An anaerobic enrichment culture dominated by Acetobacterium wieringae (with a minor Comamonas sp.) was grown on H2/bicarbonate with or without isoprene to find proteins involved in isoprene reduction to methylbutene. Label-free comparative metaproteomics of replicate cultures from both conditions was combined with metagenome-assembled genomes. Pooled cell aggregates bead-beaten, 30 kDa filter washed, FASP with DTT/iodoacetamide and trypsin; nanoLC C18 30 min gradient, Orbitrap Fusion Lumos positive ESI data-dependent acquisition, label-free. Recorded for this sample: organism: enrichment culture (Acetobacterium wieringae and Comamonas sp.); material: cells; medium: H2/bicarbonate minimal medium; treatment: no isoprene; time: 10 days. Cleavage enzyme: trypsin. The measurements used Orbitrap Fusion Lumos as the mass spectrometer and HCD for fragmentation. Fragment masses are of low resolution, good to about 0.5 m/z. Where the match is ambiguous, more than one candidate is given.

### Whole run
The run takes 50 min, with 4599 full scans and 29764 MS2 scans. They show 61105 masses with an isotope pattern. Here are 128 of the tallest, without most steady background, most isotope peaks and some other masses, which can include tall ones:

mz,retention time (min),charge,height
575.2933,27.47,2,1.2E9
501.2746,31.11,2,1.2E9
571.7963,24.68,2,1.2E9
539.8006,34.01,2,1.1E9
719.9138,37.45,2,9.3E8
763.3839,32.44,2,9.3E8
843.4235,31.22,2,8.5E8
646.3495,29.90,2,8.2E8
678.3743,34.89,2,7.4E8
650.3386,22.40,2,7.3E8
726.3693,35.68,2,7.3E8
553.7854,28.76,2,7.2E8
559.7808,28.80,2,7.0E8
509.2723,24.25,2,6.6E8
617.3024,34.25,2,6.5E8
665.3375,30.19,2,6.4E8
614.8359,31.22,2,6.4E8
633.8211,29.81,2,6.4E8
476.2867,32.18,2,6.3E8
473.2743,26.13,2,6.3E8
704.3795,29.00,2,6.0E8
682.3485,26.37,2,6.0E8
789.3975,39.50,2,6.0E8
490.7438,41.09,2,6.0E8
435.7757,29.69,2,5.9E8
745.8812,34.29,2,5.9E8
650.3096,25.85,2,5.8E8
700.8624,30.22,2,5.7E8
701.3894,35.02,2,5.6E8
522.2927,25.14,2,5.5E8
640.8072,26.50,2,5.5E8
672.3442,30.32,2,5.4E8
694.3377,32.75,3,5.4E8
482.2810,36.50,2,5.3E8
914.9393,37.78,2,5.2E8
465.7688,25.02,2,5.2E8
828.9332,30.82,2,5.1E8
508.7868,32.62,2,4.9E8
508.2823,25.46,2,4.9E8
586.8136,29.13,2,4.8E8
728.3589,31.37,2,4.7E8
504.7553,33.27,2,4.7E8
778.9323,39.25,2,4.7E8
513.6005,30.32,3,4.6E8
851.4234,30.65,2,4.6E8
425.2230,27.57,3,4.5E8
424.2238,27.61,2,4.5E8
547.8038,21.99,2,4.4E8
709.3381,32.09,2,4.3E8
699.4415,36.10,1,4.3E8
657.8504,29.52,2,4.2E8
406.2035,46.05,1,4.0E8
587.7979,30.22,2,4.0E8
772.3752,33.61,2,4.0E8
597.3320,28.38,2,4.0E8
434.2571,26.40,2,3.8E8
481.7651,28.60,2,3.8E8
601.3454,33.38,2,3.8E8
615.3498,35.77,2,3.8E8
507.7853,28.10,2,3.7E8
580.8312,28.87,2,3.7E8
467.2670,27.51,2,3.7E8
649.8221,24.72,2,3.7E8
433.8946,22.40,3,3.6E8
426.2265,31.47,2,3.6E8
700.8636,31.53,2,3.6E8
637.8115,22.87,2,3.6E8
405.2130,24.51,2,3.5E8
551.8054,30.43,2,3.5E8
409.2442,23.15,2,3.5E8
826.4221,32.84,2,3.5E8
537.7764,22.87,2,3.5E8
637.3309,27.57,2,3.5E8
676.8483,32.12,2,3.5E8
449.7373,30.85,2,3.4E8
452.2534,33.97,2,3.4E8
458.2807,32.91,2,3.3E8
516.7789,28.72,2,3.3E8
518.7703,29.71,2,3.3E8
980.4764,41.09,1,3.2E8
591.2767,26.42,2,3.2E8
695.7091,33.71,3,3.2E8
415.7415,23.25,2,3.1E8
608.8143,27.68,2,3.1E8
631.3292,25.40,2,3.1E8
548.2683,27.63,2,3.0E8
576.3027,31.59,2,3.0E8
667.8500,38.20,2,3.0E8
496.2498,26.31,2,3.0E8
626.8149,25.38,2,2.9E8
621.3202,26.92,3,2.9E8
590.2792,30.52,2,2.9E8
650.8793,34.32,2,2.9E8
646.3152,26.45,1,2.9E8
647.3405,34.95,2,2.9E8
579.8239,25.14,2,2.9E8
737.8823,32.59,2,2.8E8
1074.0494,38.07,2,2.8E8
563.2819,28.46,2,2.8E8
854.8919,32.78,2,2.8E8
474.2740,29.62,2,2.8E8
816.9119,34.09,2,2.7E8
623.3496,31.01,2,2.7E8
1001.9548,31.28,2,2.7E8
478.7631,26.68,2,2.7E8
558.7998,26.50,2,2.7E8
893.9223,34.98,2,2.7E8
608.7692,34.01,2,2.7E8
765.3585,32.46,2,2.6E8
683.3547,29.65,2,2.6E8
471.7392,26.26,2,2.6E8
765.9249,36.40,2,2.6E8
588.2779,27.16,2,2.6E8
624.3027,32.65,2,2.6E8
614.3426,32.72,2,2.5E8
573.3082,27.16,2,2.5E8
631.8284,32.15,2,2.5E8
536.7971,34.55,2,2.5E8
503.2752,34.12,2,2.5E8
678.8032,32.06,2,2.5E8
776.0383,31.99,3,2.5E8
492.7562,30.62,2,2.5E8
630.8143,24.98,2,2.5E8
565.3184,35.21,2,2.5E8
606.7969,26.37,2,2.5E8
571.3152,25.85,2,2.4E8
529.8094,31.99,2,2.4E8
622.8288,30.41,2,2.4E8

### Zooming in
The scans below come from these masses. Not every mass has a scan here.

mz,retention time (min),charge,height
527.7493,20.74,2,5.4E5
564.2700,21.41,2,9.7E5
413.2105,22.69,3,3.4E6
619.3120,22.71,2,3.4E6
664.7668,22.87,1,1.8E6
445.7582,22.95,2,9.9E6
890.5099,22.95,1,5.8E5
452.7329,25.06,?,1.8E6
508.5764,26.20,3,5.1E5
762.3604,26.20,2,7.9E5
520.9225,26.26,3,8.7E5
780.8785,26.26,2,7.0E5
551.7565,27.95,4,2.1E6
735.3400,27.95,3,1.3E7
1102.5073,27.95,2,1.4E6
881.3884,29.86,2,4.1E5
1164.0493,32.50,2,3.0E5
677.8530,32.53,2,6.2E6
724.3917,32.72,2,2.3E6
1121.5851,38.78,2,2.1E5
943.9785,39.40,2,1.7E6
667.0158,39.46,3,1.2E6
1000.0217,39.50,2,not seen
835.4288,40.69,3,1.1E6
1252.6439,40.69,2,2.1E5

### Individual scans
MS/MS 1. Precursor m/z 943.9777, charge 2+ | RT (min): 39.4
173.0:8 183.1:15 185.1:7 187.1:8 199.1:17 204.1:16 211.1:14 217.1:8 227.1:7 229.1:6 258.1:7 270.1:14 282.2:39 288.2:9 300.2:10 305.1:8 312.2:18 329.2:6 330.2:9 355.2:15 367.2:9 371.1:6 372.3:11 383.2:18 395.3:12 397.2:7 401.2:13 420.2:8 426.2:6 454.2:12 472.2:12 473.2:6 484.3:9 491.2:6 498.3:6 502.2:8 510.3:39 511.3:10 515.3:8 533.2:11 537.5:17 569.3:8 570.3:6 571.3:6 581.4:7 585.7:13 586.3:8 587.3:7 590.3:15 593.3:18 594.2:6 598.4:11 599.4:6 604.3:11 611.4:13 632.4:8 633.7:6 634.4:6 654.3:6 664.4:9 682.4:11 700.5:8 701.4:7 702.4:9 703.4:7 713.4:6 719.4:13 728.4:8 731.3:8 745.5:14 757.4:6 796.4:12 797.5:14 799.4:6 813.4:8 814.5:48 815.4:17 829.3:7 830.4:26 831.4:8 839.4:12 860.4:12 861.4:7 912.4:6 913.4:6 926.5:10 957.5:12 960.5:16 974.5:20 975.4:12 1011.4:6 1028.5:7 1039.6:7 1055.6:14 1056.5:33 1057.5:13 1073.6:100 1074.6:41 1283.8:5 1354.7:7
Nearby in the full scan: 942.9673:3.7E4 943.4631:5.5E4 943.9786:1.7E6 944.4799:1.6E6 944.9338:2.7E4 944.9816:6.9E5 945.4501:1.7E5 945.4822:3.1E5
Ion assignments: 1073.6 b9, 814.5 y8, 1074.6 b9 13C, 1056.5 b9-17, 974.5 b8, 199.1 a2, 815.4 y8 13C, 204.1 y2, 355.2 b3, 797.5 y8-17, 745.5 b6, 1055.6 b9-18, 1057.5 b9-17 13C, 957.5 b8-17, 860.4 b7, 975.4 b8 13C, 796.4 y8-18, 533.2 y5, 598.4 b5, 604.3 y6, 484.3 b4, 288.2 y3-17, 586.3 y6-18, 420.2 y4, 305.1 y3, 187.1 y2-17, 515.3 y5-18, 728.4 b6-17, 227.1 b2, 581.4 b5-17, 861.4 b7 13C, 1354.7 b12, 599.4 b5 13C, 1283.8 b11
Call: ILQENFDNVPIALDTAN
ID confidence: possible, 50%
Runners-up: LLQENFDNVPIALDTAN (possible, 50%)

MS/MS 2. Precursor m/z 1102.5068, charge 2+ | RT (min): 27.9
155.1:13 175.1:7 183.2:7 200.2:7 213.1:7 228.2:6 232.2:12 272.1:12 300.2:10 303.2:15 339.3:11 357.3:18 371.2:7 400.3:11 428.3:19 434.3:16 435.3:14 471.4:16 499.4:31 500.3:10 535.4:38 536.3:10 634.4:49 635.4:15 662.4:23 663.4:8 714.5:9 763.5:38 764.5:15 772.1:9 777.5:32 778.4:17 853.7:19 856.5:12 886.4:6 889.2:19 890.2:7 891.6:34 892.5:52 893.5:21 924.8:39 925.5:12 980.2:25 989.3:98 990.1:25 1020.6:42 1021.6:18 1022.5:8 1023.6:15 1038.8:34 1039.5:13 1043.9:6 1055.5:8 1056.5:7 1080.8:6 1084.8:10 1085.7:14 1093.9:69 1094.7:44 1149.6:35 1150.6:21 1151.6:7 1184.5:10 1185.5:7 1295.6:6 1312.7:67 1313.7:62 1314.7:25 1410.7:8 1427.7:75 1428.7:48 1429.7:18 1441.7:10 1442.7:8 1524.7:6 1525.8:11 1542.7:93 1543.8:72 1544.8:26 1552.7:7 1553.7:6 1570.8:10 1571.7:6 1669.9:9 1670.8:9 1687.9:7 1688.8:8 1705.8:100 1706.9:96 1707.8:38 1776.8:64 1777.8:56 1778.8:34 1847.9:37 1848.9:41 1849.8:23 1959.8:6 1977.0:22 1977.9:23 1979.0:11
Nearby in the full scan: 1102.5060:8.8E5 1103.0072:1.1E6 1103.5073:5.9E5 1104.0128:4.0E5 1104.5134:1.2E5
Ion assignments: 1705.8 y14, 989.3 y17^2, 1706.9 y14 13C, 1542.7 y13, 1427.7 y12, 1543.8 y13 13C, 1093.9 precursor-18^2, 1312.7 y11, 1776.8 y15, 1777.8 y15 13C, 892.5 b8, 634.4 y6, 1428.7 y12 13C, 1020.6 y9, 1848.9 y16 13C, 924.8 y16^2, 763.5 y7, 535.4 y5, 1847.9 y16, 1149.6 y10, 1038.8 y18^2, 891.6 y8, 777.5 b7, 499.4 b5, 980.2 y17-18^2, 1977.9 y17 13C, 662.4 b6, 1977.0 y17, 1150.6 y10 13C, 893.5 b8 13C, 428.3 b4, 889.2 y15^2, 853.7 y14^2, 357.3 b3, 1021.6 y9 13C, 778.4 b7 13C, 434.3 y4, 471.4 a5, 303.2 y3, 764.5 y7 13C, 635.4 y6 13C, 232.2 y2, 1525.8 y13-17, 400.3 a4, 339.3 b3-18, 1570.8 b13, 1184.5 b10, 500.3 b5 13C, 536.3 y5 13C, 1441.7 b12, 1669.9 b14, 714.5 y12^2, 772.1 y13^2, 1670.8 b14 13C, 1055.5 b9, 1442.7 b12 13C, 663.4 b6 13C, 1688.8 y14-17, 1410.7 y12-17, 1185.5 b10 13C, 175.1 y1, 1552.7 b13-18, 1687.9 y14-18, 1056.5 b9 13C, 200.2 a2, 228.2 b2, 1571.7 b13 13C, 1524.7 y13-18, 1959.8 y17-17
Call: KVEAAYDDYEEKEVTMAGR
ID confidence: confident, 99%

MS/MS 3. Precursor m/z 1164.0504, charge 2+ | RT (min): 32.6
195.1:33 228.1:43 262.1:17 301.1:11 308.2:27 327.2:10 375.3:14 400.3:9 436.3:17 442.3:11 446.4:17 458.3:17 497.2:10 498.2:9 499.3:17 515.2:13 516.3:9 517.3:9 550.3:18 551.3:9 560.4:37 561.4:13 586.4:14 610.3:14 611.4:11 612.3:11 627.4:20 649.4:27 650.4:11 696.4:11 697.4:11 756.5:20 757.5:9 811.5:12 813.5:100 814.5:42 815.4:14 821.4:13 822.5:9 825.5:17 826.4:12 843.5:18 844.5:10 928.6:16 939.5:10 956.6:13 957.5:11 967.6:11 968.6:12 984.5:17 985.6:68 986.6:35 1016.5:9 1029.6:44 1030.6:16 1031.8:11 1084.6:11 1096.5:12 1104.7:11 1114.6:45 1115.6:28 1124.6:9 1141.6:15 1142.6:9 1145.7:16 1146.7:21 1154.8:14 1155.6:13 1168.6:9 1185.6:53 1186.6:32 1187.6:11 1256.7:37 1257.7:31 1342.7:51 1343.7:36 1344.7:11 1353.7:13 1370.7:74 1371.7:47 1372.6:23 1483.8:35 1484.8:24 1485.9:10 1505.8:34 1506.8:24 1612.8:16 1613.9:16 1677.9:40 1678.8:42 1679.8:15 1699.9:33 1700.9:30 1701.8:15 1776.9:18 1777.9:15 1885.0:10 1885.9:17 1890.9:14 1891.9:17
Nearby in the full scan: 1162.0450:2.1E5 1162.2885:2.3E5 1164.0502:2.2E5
Ion assignments: 813.5 y8, 985.6 y10, 1185.6 y12, 1342.7 b13, 1371.7 y14, 1114.6 y11, 228.1 b2, 814.5 y8 13C, 560.4 y5, 1256.7 y13, 1343.7 b13 13C, 986.6 y10 13C, 1186.6 y12 13C, 1257.7 y13 13C, 1115.6 y11 13C, 1484.8 y15, 1372.6 y14 13C, 756.5 y7, 627.4 b6, 843.5 b8, 1885.9 y19, 446.4 y4, 499.3 b5, 825.5 b8-18, 262.1 y2, 1613.9 y16, 928.6 y9, 375.3 y3, 610.3 b6-17, 561.4 y5 13C, 1353.7 y14-18, 956.6 b9, 968.6 y10-17, 442.3 b4, 697.4 b7-17, 696.4 b7-18, 327.2 b3, 939.5 b9-17, 844.5 b8 13C, 1485.9 y15 13C, 757.5 y7 13C, 1168.6 y12-17, 1124.6 b11-18
Call: INVDGQSEIN(deam)AAEGDGPVNALDK
ID confidence: probable, 90%

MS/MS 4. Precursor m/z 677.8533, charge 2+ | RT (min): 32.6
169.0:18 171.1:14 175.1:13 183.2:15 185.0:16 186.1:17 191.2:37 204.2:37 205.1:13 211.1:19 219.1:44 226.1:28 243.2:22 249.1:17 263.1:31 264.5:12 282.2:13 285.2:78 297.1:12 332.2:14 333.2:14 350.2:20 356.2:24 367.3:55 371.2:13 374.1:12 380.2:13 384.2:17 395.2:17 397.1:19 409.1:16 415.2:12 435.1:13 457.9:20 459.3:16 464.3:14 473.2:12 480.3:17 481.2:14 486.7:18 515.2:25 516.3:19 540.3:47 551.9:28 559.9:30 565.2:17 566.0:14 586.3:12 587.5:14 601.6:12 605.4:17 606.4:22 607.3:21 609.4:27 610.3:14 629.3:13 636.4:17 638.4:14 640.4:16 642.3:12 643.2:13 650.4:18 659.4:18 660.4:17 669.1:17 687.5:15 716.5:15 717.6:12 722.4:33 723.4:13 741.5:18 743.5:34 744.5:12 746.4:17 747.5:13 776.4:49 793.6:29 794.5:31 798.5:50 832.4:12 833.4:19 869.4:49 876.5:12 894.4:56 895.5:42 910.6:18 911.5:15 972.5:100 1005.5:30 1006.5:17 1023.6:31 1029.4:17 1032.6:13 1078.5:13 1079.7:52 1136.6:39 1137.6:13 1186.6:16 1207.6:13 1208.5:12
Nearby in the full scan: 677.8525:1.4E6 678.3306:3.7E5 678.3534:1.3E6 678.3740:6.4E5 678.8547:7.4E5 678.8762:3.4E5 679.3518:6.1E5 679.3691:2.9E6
Ion assignments: 894.4 y8, 367.3 y3, 219.1 b2, 1136.6 y10, 204.2 y2, 191.2 a2, 722.4 y6, 793.6 y7, 609.4 y5, 350.2 y3-17, 669.1 precursor-18^2, 480.3 y4, 746.4 b7, 333.2 b3, 610.3 y5 13C, 1137.6 y10 13C, 723.4 y6 13C, 1207.6 y11
Call: FANQTALELYGK
ID confidence: confident, 99%

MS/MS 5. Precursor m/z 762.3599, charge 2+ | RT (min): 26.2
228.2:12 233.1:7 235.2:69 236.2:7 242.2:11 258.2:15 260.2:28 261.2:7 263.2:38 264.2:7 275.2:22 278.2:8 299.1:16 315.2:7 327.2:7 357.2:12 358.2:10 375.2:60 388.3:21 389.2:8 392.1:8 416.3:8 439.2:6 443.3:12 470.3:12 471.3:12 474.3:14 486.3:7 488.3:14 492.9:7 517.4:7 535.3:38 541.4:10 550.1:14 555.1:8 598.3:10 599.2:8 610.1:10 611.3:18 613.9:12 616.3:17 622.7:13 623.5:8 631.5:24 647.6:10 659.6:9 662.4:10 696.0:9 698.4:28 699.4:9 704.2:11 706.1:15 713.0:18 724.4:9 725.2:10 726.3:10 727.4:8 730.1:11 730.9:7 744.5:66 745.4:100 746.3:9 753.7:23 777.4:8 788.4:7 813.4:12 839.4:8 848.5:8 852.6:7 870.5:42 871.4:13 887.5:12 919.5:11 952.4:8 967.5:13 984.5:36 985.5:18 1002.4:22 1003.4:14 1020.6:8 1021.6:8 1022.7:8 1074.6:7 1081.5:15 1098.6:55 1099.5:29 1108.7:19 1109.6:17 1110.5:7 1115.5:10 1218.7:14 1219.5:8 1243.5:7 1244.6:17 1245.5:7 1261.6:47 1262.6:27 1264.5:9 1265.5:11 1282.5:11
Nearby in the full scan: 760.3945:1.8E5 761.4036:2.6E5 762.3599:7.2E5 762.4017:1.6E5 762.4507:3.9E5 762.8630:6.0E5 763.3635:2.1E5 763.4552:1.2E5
Ion assignments: 235.2 a2, 375.2 y3, 1098.6 y10, 1261.6 y11, 870.5 y8, 263.2 b2, 984.5 y9, 1099.5 y10 13C, 698.4 y6, 260.2 y2, 1262.6 y11 13C, 631.5 y11^2, 713.0 y12^2, 611.3 y5, 985.5 y9 13C, 1244.6 y11-17, 1081.5 y10-17, 474.3 y4, 871.4 y8 13C, 967.5 y9-17, 813.4 y7, 357.2 y3-18, 699.4 y6 13C, 1264.5 b11, 1243.5 y11-18, 1245.5 y11-17 13C, 492.9 y9^2
Call: VYYNNGDSHVDLK
ID confidence: confident, 99%

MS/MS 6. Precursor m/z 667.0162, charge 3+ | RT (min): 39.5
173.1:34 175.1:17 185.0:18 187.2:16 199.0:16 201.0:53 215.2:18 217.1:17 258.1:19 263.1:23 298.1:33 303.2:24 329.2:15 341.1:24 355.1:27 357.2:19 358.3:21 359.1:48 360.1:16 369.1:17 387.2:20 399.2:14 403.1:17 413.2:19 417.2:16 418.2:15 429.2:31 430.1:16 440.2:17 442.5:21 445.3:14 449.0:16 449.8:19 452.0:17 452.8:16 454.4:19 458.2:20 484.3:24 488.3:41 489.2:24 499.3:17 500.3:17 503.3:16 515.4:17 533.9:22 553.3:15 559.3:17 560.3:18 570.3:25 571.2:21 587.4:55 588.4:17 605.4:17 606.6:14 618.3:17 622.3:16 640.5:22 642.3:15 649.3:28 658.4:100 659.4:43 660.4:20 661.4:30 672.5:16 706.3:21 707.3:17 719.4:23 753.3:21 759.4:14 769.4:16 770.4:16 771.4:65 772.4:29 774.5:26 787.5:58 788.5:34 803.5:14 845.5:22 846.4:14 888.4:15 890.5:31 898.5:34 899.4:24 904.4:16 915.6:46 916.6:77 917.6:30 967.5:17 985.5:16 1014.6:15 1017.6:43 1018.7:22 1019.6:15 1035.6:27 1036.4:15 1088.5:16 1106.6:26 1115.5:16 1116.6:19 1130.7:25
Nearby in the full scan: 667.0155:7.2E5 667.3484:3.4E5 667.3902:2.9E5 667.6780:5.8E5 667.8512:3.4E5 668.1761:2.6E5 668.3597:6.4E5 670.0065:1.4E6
Ion assignments: 658.4 y7, 771.4 b8, 787.5 y8, 587.4 y6, 201.0 b2, 915.6 y9, 659.4 y7 13C, 488.3 y5, 898.5 y9-17, 788.5 y8 13C, 173.1 a2, 661.4 precursor-18^3, 772.4 b8 13C, 303.2 y3, 899.4 y9-17 13C, 458.2 b5, 387.2 b4, 258.1 b3, 588.4 y6 13C, 967.5 b10-18, 559.3 a6, 417.2 y4, 770.4 y8-17, 1115.5 y11, 985.5 b10, 1014.6 y10
Call: AEGEAEAIITVQEAVANGVK
ID confidence: confident, 99%

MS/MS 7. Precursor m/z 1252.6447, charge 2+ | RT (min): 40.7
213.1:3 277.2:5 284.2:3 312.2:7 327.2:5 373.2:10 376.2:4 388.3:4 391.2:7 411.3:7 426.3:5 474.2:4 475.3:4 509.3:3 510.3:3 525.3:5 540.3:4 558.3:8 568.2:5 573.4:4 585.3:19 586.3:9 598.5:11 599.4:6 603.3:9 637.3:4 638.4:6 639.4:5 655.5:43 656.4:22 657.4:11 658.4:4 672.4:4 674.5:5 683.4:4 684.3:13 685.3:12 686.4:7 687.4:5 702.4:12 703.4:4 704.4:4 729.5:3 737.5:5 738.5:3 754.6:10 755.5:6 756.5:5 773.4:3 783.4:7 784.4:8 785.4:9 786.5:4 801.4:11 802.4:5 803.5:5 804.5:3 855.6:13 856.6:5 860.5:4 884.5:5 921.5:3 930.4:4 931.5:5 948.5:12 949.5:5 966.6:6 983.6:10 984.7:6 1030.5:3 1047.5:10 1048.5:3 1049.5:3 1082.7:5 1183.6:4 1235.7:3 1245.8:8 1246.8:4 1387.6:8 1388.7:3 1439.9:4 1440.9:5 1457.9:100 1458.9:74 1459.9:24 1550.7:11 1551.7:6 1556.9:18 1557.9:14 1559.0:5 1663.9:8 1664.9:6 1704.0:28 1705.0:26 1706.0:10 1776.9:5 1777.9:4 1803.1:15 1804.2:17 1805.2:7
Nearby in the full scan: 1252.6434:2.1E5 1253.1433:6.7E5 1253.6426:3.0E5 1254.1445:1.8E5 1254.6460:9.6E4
Ion assignments: 1457.9 y13, 1458.9 y13 13C, 655.5 y6, 1704.0 y15, 1705.0 y15 13C, 656.4 y6 13C, 585.3 b5-18, 1556.9 y14, 1804.2 y16 13C, 1803.1 y16, 1557.9 y14 13C, 684.3 b6-18, 855.6 y8, 702.4 b6, 948.5 b8, 598.5 y5, 801.4 b7, 373.2 b3-18, 983.6 y9, 1047.5 b9, 754.6 y7, 603.3 b5, 1245.8 y11, 784.4 b7-17, 783.4 b7-18, 391.2 b3, 984.7 y9 13C, 638.4 y6-17, 966.6 y9-17, 755.5 y7 13C, 856.6 y8 13C, 949.5 b8 13C, 1082.7 y10, 737.5 y7-17, 1440.9 y13-17, 802.4 b7 13C, 277.2 b2, 931.5 b8-17, 1246.8 y11 13C, 703.4 b6 13C, 388.3 y3, 1439.9 y13-18, 930.4 b8-18, 773.4 a7, 1030.5 b9-17, 1048.5 b9 13C, 729.5 y13^2, 738.5 y7-17 13C
Call: EM(ox)NPDVVFVPDYVQTVGPILQK
ID confidence: confident, 99%

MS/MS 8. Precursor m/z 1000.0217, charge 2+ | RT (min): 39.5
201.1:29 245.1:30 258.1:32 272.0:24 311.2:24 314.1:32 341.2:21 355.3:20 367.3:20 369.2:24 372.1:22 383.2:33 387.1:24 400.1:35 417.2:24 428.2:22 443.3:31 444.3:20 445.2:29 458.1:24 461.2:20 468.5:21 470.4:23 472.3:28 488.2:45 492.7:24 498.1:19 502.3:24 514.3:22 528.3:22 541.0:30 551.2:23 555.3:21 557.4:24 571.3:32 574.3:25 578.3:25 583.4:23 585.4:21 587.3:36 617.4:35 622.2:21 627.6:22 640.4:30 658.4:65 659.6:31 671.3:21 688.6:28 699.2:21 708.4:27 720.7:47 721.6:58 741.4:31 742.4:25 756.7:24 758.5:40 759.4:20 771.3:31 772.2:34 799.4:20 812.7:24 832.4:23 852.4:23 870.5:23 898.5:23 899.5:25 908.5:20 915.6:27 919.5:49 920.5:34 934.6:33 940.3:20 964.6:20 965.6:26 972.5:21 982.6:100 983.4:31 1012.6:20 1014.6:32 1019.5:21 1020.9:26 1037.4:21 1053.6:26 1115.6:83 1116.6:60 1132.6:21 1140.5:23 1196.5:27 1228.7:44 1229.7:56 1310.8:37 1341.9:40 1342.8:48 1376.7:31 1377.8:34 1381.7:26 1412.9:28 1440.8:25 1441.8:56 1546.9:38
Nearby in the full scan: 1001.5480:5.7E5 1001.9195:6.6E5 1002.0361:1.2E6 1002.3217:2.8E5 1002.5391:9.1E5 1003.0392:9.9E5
Same neutral mass as scan 6, at another charge and at about the same time. Shared peaks include that scan's b8, y4, y5, y6, y7, y9, y10 and y11.
Ion assignments: 1115.6 y11, 658.4 y7, 1116.6 y11 13C, 488.2 y5, 1228.7 y12, 1341.9 y13, 587.3 y6, 1014.6 y10, 258.1 b3, 771.3 b8, 640.4 y7-18, 201.1 b2, 1412.9 y14, 915.6 y9, 387.1 b4, 417.2 y4, 458.1 b5, 369.2 b4-18, 964.6 y19^2
Call: AEGEAEAIITVQEAVANGVK
ID confidence: confident, 99%

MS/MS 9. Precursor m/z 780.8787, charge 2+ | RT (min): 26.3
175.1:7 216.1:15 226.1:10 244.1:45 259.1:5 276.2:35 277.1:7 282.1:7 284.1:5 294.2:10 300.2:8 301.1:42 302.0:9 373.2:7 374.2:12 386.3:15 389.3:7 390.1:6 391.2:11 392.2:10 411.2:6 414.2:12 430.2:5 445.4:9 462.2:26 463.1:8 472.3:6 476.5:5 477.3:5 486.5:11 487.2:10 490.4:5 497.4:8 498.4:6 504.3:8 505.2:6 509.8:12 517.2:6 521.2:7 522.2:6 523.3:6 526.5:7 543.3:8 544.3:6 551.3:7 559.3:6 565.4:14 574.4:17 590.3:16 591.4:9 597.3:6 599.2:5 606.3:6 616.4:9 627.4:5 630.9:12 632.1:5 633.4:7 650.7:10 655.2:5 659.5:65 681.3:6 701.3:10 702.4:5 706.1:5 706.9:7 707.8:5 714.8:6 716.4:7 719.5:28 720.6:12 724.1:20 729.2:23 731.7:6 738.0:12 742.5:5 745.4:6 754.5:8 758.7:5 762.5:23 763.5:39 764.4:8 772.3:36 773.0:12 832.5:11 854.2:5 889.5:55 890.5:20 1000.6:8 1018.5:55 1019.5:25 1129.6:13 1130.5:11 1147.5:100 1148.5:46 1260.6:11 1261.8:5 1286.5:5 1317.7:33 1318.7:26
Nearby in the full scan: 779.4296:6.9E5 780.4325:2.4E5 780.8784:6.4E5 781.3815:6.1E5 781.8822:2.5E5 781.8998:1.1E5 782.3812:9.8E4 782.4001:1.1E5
Ion assignments: 1147.5 y10, 659.5 y12^2, 889.5 y8, 1018.5 y9, 1148.5 y10 13C, 244.1 b2, 301.1 b3, 772.3 precursor-18^2, 276.2 y2, 1317.7 y12, 719.5 y6, 462.2 y4, 1318.7 y12 13C, 1019.5 y9 13C, 729.2 b7, 890.5 y8 13C, 724.1 y13^2, 574.4 y10^2, 590.3 y5, 386.3 a4, 216.1 a2, 565.4 y10-18^2, 1129.6 y10-18, 630.9 y11^2, 414.2 b4, 509.8 y9^2, 720.6 y6 13C, 1260.6 y11, 1130.5 y10-18 13C, 832.5 y7, 701.3 a7 or y6-18, 226.1 b2-18, 445.4 y8^2, 543.3 b5, 1000.6 y9-18, 463.1 y4 13C, 175.1 y1, 1261.8 y11 13C, 284.1 b3-17, 259.1 y2-17, 655.2 b6-17
Call: NEGIEEGLEKGETR
ID confidence: confident, 99%

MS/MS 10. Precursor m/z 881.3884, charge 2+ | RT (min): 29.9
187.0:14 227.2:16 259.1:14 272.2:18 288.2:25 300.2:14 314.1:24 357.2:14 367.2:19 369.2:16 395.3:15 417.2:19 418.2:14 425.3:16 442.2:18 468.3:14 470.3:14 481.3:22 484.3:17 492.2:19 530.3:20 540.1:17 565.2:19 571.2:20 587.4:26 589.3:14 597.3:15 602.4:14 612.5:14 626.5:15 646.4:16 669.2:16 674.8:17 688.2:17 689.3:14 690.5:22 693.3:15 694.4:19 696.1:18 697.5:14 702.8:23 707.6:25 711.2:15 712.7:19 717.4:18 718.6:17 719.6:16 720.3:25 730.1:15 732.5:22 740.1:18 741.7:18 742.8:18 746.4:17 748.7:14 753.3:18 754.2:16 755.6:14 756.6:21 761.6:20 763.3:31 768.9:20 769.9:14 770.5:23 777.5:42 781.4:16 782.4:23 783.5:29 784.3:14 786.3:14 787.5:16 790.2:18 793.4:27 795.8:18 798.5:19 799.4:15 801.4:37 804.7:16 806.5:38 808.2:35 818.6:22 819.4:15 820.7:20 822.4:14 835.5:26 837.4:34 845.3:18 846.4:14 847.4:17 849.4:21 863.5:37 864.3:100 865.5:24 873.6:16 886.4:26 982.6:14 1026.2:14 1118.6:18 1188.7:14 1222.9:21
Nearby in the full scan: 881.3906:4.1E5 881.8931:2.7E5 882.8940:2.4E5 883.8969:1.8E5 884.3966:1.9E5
Ion assignments: none
Call: not identified

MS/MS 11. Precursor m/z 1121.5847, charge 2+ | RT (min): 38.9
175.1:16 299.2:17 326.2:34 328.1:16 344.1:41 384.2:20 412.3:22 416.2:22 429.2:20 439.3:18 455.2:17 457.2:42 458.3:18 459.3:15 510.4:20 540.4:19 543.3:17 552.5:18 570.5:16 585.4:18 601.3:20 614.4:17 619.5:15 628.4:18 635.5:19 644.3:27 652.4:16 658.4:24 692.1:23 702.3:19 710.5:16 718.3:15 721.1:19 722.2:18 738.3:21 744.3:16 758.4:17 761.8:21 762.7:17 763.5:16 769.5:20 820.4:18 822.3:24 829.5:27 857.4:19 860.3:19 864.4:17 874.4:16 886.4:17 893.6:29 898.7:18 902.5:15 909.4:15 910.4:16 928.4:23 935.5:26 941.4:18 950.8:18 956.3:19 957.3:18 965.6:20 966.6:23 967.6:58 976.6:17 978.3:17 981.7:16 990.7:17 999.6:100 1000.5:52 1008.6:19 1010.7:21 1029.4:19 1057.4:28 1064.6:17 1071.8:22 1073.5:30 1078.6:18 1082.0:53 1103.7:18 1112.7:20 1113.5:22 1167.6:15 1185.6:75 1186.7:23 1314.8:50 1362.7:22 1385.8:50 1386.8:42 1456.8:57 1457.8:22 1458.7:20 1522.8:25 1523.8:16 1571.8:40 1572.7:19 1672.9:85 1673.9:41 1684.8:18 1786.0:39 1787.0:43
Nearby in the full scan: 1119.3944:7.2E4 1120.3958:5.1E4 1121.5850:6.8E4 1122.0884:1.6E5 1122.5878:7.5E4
Ion assignments: 999.6 y8, 1672.9 y14, 1185.6 y9, 1456.8 y12, 1000.5 y8 13C, 1385.8 y11, 1314.8 y10, 1787.0 y15 13C, 457.2 b4, 1386.8 y11 13C, 344.1 b3, 1673.9 y14 13C, 1571.8 y13, 1786.0 y15, 326.2 b3-18, 893.6 y15^2, 1057.4 b10 or y18^2, 829.5 a8, 644.3 y5, 928.4 b9, 1186.7 y9 13C, 416.2 y3, 1457.8 y12 13C, 1112.7 precursor-18^2, 429.2 a4, 857.4 b8, 1572.7 y13 13C, 552.5 b5-18, 439.3 b4-18, 458.3 b4 13C, 758.4 a7, 570.5 b5, 910.4 b9-18, 175.1 y1, 902.5 y7
Call: ETIILTDAAEWPEEIDLKR
ID confidence: confident, 99%

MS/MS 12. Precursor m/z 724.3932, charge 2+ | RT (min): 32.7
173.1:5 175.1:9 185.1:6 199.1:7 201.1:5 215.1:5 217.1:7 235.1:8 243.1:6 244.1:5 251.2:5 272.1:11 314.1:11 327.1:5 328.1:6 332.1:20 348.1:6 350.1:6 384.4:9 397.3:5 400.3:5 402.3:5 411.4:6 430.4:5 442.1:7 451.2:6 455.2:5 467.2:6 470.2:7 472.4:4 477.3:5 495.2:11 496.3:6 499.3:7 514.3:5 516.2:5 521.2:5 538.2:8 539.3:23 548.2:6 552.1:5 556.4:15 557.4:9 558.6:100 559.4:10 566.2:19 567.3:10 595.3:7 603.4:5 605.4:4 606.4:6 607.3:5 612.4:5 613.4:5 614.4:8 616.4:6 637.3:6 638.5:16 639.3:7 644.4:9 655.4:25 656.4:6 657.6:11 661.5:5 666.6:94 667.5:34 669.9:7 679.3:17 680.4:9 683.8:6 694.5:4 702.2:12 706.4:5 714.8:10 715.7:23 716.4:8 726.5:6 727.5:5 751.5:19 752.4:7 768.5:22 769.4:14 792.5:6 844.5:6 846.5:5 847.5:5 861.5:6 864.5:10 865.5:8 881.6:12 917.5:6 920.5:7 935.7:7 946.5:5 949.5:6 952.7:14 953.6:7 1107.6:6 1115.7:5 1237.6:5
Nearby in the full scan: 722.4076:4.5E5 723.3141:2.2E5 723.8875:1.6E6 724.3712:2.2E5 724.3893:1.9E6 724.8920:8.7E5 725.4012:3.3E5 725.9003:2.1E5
Ion assignments: 558.6 y10^2, 666.6 y12^2, 655.4 y6, 539.3 y5-17, 768.5 y7, 332.1 b3, 566.2 b5, 751.5 y7-17, 679.3 b6, 638.5 y6-17, 556.4 y5, 769.4 y7 13C, 952.7 y9, 881.6 y8, 657.6 y12-18^2, 272.1 y2, 495.2 b4, 314.1 b3-18, 714.8 precursor-18^2, 864.5 y8-17, 680.4 b6 13C, 175.1 y1, 538.2 a5, 953.6 y9 13C, 752.4 y7-17 13C, 199.1 b2-18, 499.3 y4, 935.7 y9-17, 639.3 y6-17 13C, 217.1 b2, 920.5 a9, 467.2 a4, 656.4 y6 13C, 548.2 b5-18, 792.5 b7, 1115.7 y10
Call: DTDYALLVGARPR picked at isotope +1
ID confidence: confident, 99%

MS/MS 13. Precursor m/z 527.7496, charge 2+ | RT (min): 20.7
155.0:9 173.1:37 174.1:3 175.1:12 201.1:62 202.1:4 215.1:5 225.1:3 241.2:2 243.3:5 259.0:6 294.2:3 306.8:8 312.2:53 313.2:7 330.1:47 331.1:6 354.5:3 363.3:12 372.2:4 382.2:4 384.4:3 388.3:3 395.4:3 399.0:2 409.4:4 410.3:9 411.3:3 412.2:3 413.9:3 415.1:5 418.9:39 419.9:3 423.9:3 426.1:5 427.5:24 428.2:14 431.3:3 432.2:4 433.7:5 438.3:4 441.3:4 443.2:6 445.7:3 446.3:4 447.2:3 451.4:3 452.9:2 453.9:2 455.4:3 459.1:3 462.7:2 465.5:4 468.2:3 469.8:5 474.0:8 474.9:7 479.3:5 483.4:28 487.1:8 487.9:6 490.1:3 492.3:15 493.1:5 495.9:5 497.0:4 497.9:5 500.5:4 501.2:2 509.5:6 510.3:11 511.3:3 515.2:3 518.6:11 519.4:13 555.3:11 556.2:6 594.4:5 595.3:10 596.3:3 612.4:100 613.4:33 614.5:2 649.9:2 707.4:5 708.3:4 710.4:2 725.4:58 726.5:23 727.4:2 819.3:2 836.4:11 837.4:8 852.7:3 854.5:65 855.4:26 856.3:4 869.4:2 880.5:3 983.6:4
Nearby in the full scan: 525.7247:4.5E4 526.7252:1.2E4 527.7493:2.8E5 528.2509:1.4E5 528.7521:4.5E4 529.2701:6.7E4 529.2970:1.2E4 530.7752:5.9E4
Ion assignments: 612.4 y5, 854.5 y7, 201.1 b2, 725.4 y6, 312.2 y2, 330.1 b3, 418.9 y7-18^2, 173.1 a2, 613.4 y5 13C, 483.4 y8-18^2, 855.4 y7 13C, 726.5 y6 13C, 492.3 y8^2, 363.3 y6^2, 175.1 y1, 518.6 precursor-18^2, 836.4 y7-18, 555.3 y4, 595.3 y5-17, 410.3 y3-17, 306.8 y5^2, 443.2 b4, 594.4 y5-18, 707.4 y6-18, 983.6 y8, 294.2 y2-18, 596.3 y5-17 13C, 411.3 y3-17 13C, 880.5 b8
Call: AEELGQDHR
ID confidence: confident, 99%

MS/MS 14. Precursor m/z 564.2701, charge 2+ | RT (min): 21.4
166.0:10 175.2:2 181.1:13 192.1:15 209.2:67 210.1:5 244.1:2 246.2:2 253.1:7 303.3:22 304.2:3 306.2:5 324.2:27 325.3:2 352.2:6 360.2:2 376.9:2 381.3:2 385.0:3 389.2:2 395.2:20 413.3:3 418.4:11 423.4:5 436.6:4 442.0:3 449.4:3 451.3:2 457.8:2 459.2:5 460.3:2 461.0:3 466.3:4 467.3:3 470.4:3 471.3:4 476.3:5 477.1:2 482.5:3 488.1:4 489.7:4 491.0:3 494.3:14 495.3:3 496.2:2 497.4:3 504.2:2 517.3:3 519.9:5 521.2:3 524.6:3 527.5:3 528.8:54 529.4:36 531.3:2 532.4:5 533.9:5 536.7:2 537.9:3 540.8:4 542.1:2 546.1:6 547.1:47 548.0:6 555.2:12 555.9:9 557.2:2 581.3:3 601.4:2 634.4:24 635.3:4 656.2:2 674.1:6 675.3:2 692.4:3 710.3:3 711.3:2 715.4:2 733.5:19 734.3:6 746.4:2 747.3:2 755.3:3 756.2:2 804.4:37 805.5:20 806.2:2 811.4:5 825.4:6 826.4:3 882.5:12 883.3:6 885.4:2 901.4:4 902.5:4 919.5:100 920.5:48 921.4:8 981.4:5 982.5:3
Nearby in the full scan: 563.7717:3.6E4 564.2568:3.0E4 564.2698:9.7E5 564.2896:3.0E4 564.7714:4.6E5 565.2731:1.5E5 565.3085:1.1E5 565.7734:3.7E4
Ion assignments: 919.5 y9, 209.2 b2, 528.8 y10^2, 920.5 y9 13C, 804.4 y8, 324.2 b3, 634.4 y6, 303.3 y3, 395.2 b4, 805.5 y8 13C, 733.5 y7, 192.1 b2-17, 494.3 b5, 181.1 a2, 555.2 precursor-18^2, 882.5 b9, 418.4 y4, 825.4 b8, 883.3 b9 13C, 734.3 y7 13C, 306.2 b3-18, 476.3 b5-18, 981.4 b10, 635.3 y6 13C, 902.5 y9-17, 581.3 b6, 982.5 b10 13C, 692.4 b7-18, 710.3 b7, 826.4 b8 13C, 495.3 b5 13C, 246.2 y2, 477.1 b5-18 13C
Call: AHDAVSEDGVK
ID confidence: confident, 99%

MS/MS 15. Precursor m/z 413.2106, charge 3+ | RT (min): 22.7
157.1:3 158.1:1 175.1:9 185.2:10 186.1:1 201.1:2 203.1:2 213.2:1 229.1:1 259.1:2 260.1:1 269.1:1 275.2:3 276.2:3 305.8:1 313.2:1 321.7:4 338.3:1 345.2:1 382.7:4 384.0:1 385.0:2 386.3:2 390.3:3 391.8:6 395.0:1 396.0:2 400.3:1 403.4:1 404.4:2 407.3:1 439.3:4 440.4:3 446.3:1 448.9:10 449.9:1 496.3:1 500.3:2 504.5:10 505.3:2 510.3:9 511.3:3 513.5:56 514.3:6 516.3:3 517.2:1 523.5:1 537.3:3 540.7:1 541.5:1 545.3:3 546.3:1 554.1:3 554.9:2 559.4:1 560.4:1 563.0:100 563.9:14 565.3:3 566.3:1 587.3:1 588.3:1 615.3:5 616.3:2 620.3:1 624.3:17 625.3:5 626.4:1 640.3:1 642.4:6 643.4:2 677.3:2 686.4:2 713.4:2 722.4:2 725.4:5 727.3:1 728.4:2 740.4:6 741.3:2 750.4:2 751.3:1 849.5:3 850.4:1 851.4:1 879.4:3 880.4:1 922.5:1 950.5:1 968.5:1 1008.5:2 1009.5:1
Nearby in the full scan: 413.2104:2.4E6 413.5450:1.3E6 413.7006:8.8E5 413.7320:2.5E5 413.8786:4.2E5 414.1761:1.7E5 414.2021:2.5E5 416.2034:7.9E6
Ion assignments: 563.0 y9^2, 513.5 y8^2, 448.9 y7^2, 185.2 a2, 504.5 y8-18^2, 510.3 y4, 175.1 y1, 740.4 y6, 439.3 y3, 157.1 y1-18, 879.4 y7-17, 511.3 y4 13C, 741.3 y6 13C, 880.4 y7-17 13C
Call: IVERDDAYTR
ID confidence: confident, 99%

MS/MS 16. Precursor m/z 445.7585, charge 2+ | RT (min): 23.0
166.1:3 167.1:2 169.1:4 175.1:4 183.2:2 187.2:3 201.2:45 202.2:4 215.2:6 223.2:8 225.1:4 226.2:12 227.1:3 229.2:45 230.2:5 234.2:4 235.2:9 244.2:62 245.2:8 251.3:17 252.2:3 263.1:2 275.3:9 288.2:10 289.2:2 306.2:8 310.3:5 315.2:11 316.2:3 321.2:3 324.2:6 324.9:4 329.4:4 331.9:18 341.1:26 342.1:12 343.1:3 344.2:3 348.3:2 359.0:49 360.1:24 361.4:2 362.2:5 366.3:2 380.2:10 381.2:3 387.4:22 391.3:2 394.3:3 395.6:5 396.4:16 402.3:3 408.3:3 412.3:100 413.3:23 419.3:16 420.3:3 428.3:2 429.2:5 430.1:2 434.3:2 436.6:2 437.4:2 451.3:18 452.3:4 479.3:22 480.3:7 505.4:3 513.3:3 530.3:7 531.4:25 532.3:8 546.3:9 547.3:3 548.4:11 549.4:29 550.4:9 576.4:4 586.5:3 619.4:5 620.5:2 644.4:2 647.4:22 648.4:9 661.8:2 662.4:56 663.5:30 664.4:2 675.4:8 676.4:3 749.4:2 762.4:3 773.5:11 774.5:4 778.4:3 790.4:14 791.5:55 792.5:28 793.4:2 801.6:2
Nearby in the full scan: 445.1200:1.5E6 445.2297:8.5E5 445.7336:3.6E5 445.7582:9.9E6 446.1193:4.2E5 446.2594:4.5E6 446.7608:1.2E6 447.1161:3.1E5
Ion assignments: 412.3 y4, 244.2 y2, 662.4 y6, 791.5 y7, 201.2 a2, 229.2 b2, 663.5 y6 13C, 549.4 y5, 792.5 y7 13C, 531.4 y5-18, 413.3 y4 13C, 647.4 b6, 479.3 b4, 451.3 a4, 331.9 y6^2, 396.4 y7^2, 226.2 y2-18, 315.2 y3, 773.5 y7-18, 548.4 a5, 275.3 y5^2, 648.4 b6 13C, 550.4 y5 13C, 480.3 b4 13C, 324.2 b3-18, 576.4 b5
Call: VELHPAPK
ID confidence: confident, 99%

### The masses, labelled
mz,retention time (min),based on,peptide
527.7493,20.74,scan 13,AEELGQDHR
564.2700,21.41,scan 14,AHDAVSEDGVK
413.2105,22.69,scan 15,IVERDDAYTR
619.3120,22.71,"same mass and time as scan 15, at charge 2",IVERDDAYTR
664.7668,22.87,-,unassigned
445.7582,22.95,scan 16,VELHPAPK
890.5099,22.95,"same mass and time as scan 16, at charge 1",VELHPAPK
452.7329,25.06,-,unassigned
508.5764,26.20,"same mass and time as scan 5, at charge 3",VYYNNGDSHVDLK
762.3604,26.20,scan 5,VYYNNGDSHVDLK
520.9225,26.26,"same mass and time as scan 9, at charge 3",NEGIEEGLEKGETR
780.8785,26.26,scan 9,NEGIEEGLEKGETR
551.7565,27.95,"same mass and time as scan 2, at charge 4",KVEAAYDDYEEKEVTMAGR
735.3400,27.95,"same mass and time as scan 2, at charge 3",KVEAAYDDYEEKEVTMAGR
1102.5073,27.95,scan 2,KVEAAYDDYEEKEVTMAGR
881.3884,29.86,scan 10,unassigned
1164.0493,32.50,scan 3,INVDGQSEIN(deam)AAEGDGPVNALDK
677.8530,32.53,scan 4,FANQTALELYGK
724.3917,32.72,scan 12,DTDYALLVGARPR picked at isotope +1
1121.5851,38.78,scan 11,ETIILTDAAEWPEEIDLKR
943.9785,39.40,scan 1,ILQENFDNVPIALDTAN (I or L uncertain)
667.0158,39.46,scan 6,AEGEAEAIITVQEAVANGVK
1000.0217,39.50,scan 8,AEGEAEAIITVQEAVANGVK
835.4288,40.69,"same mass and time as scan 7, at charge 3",EM(ox)NPDVVFVPDYVQTVGPILQK
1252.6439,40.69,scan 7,EM(ox)NPDVVFVPDYVQTVGPILQK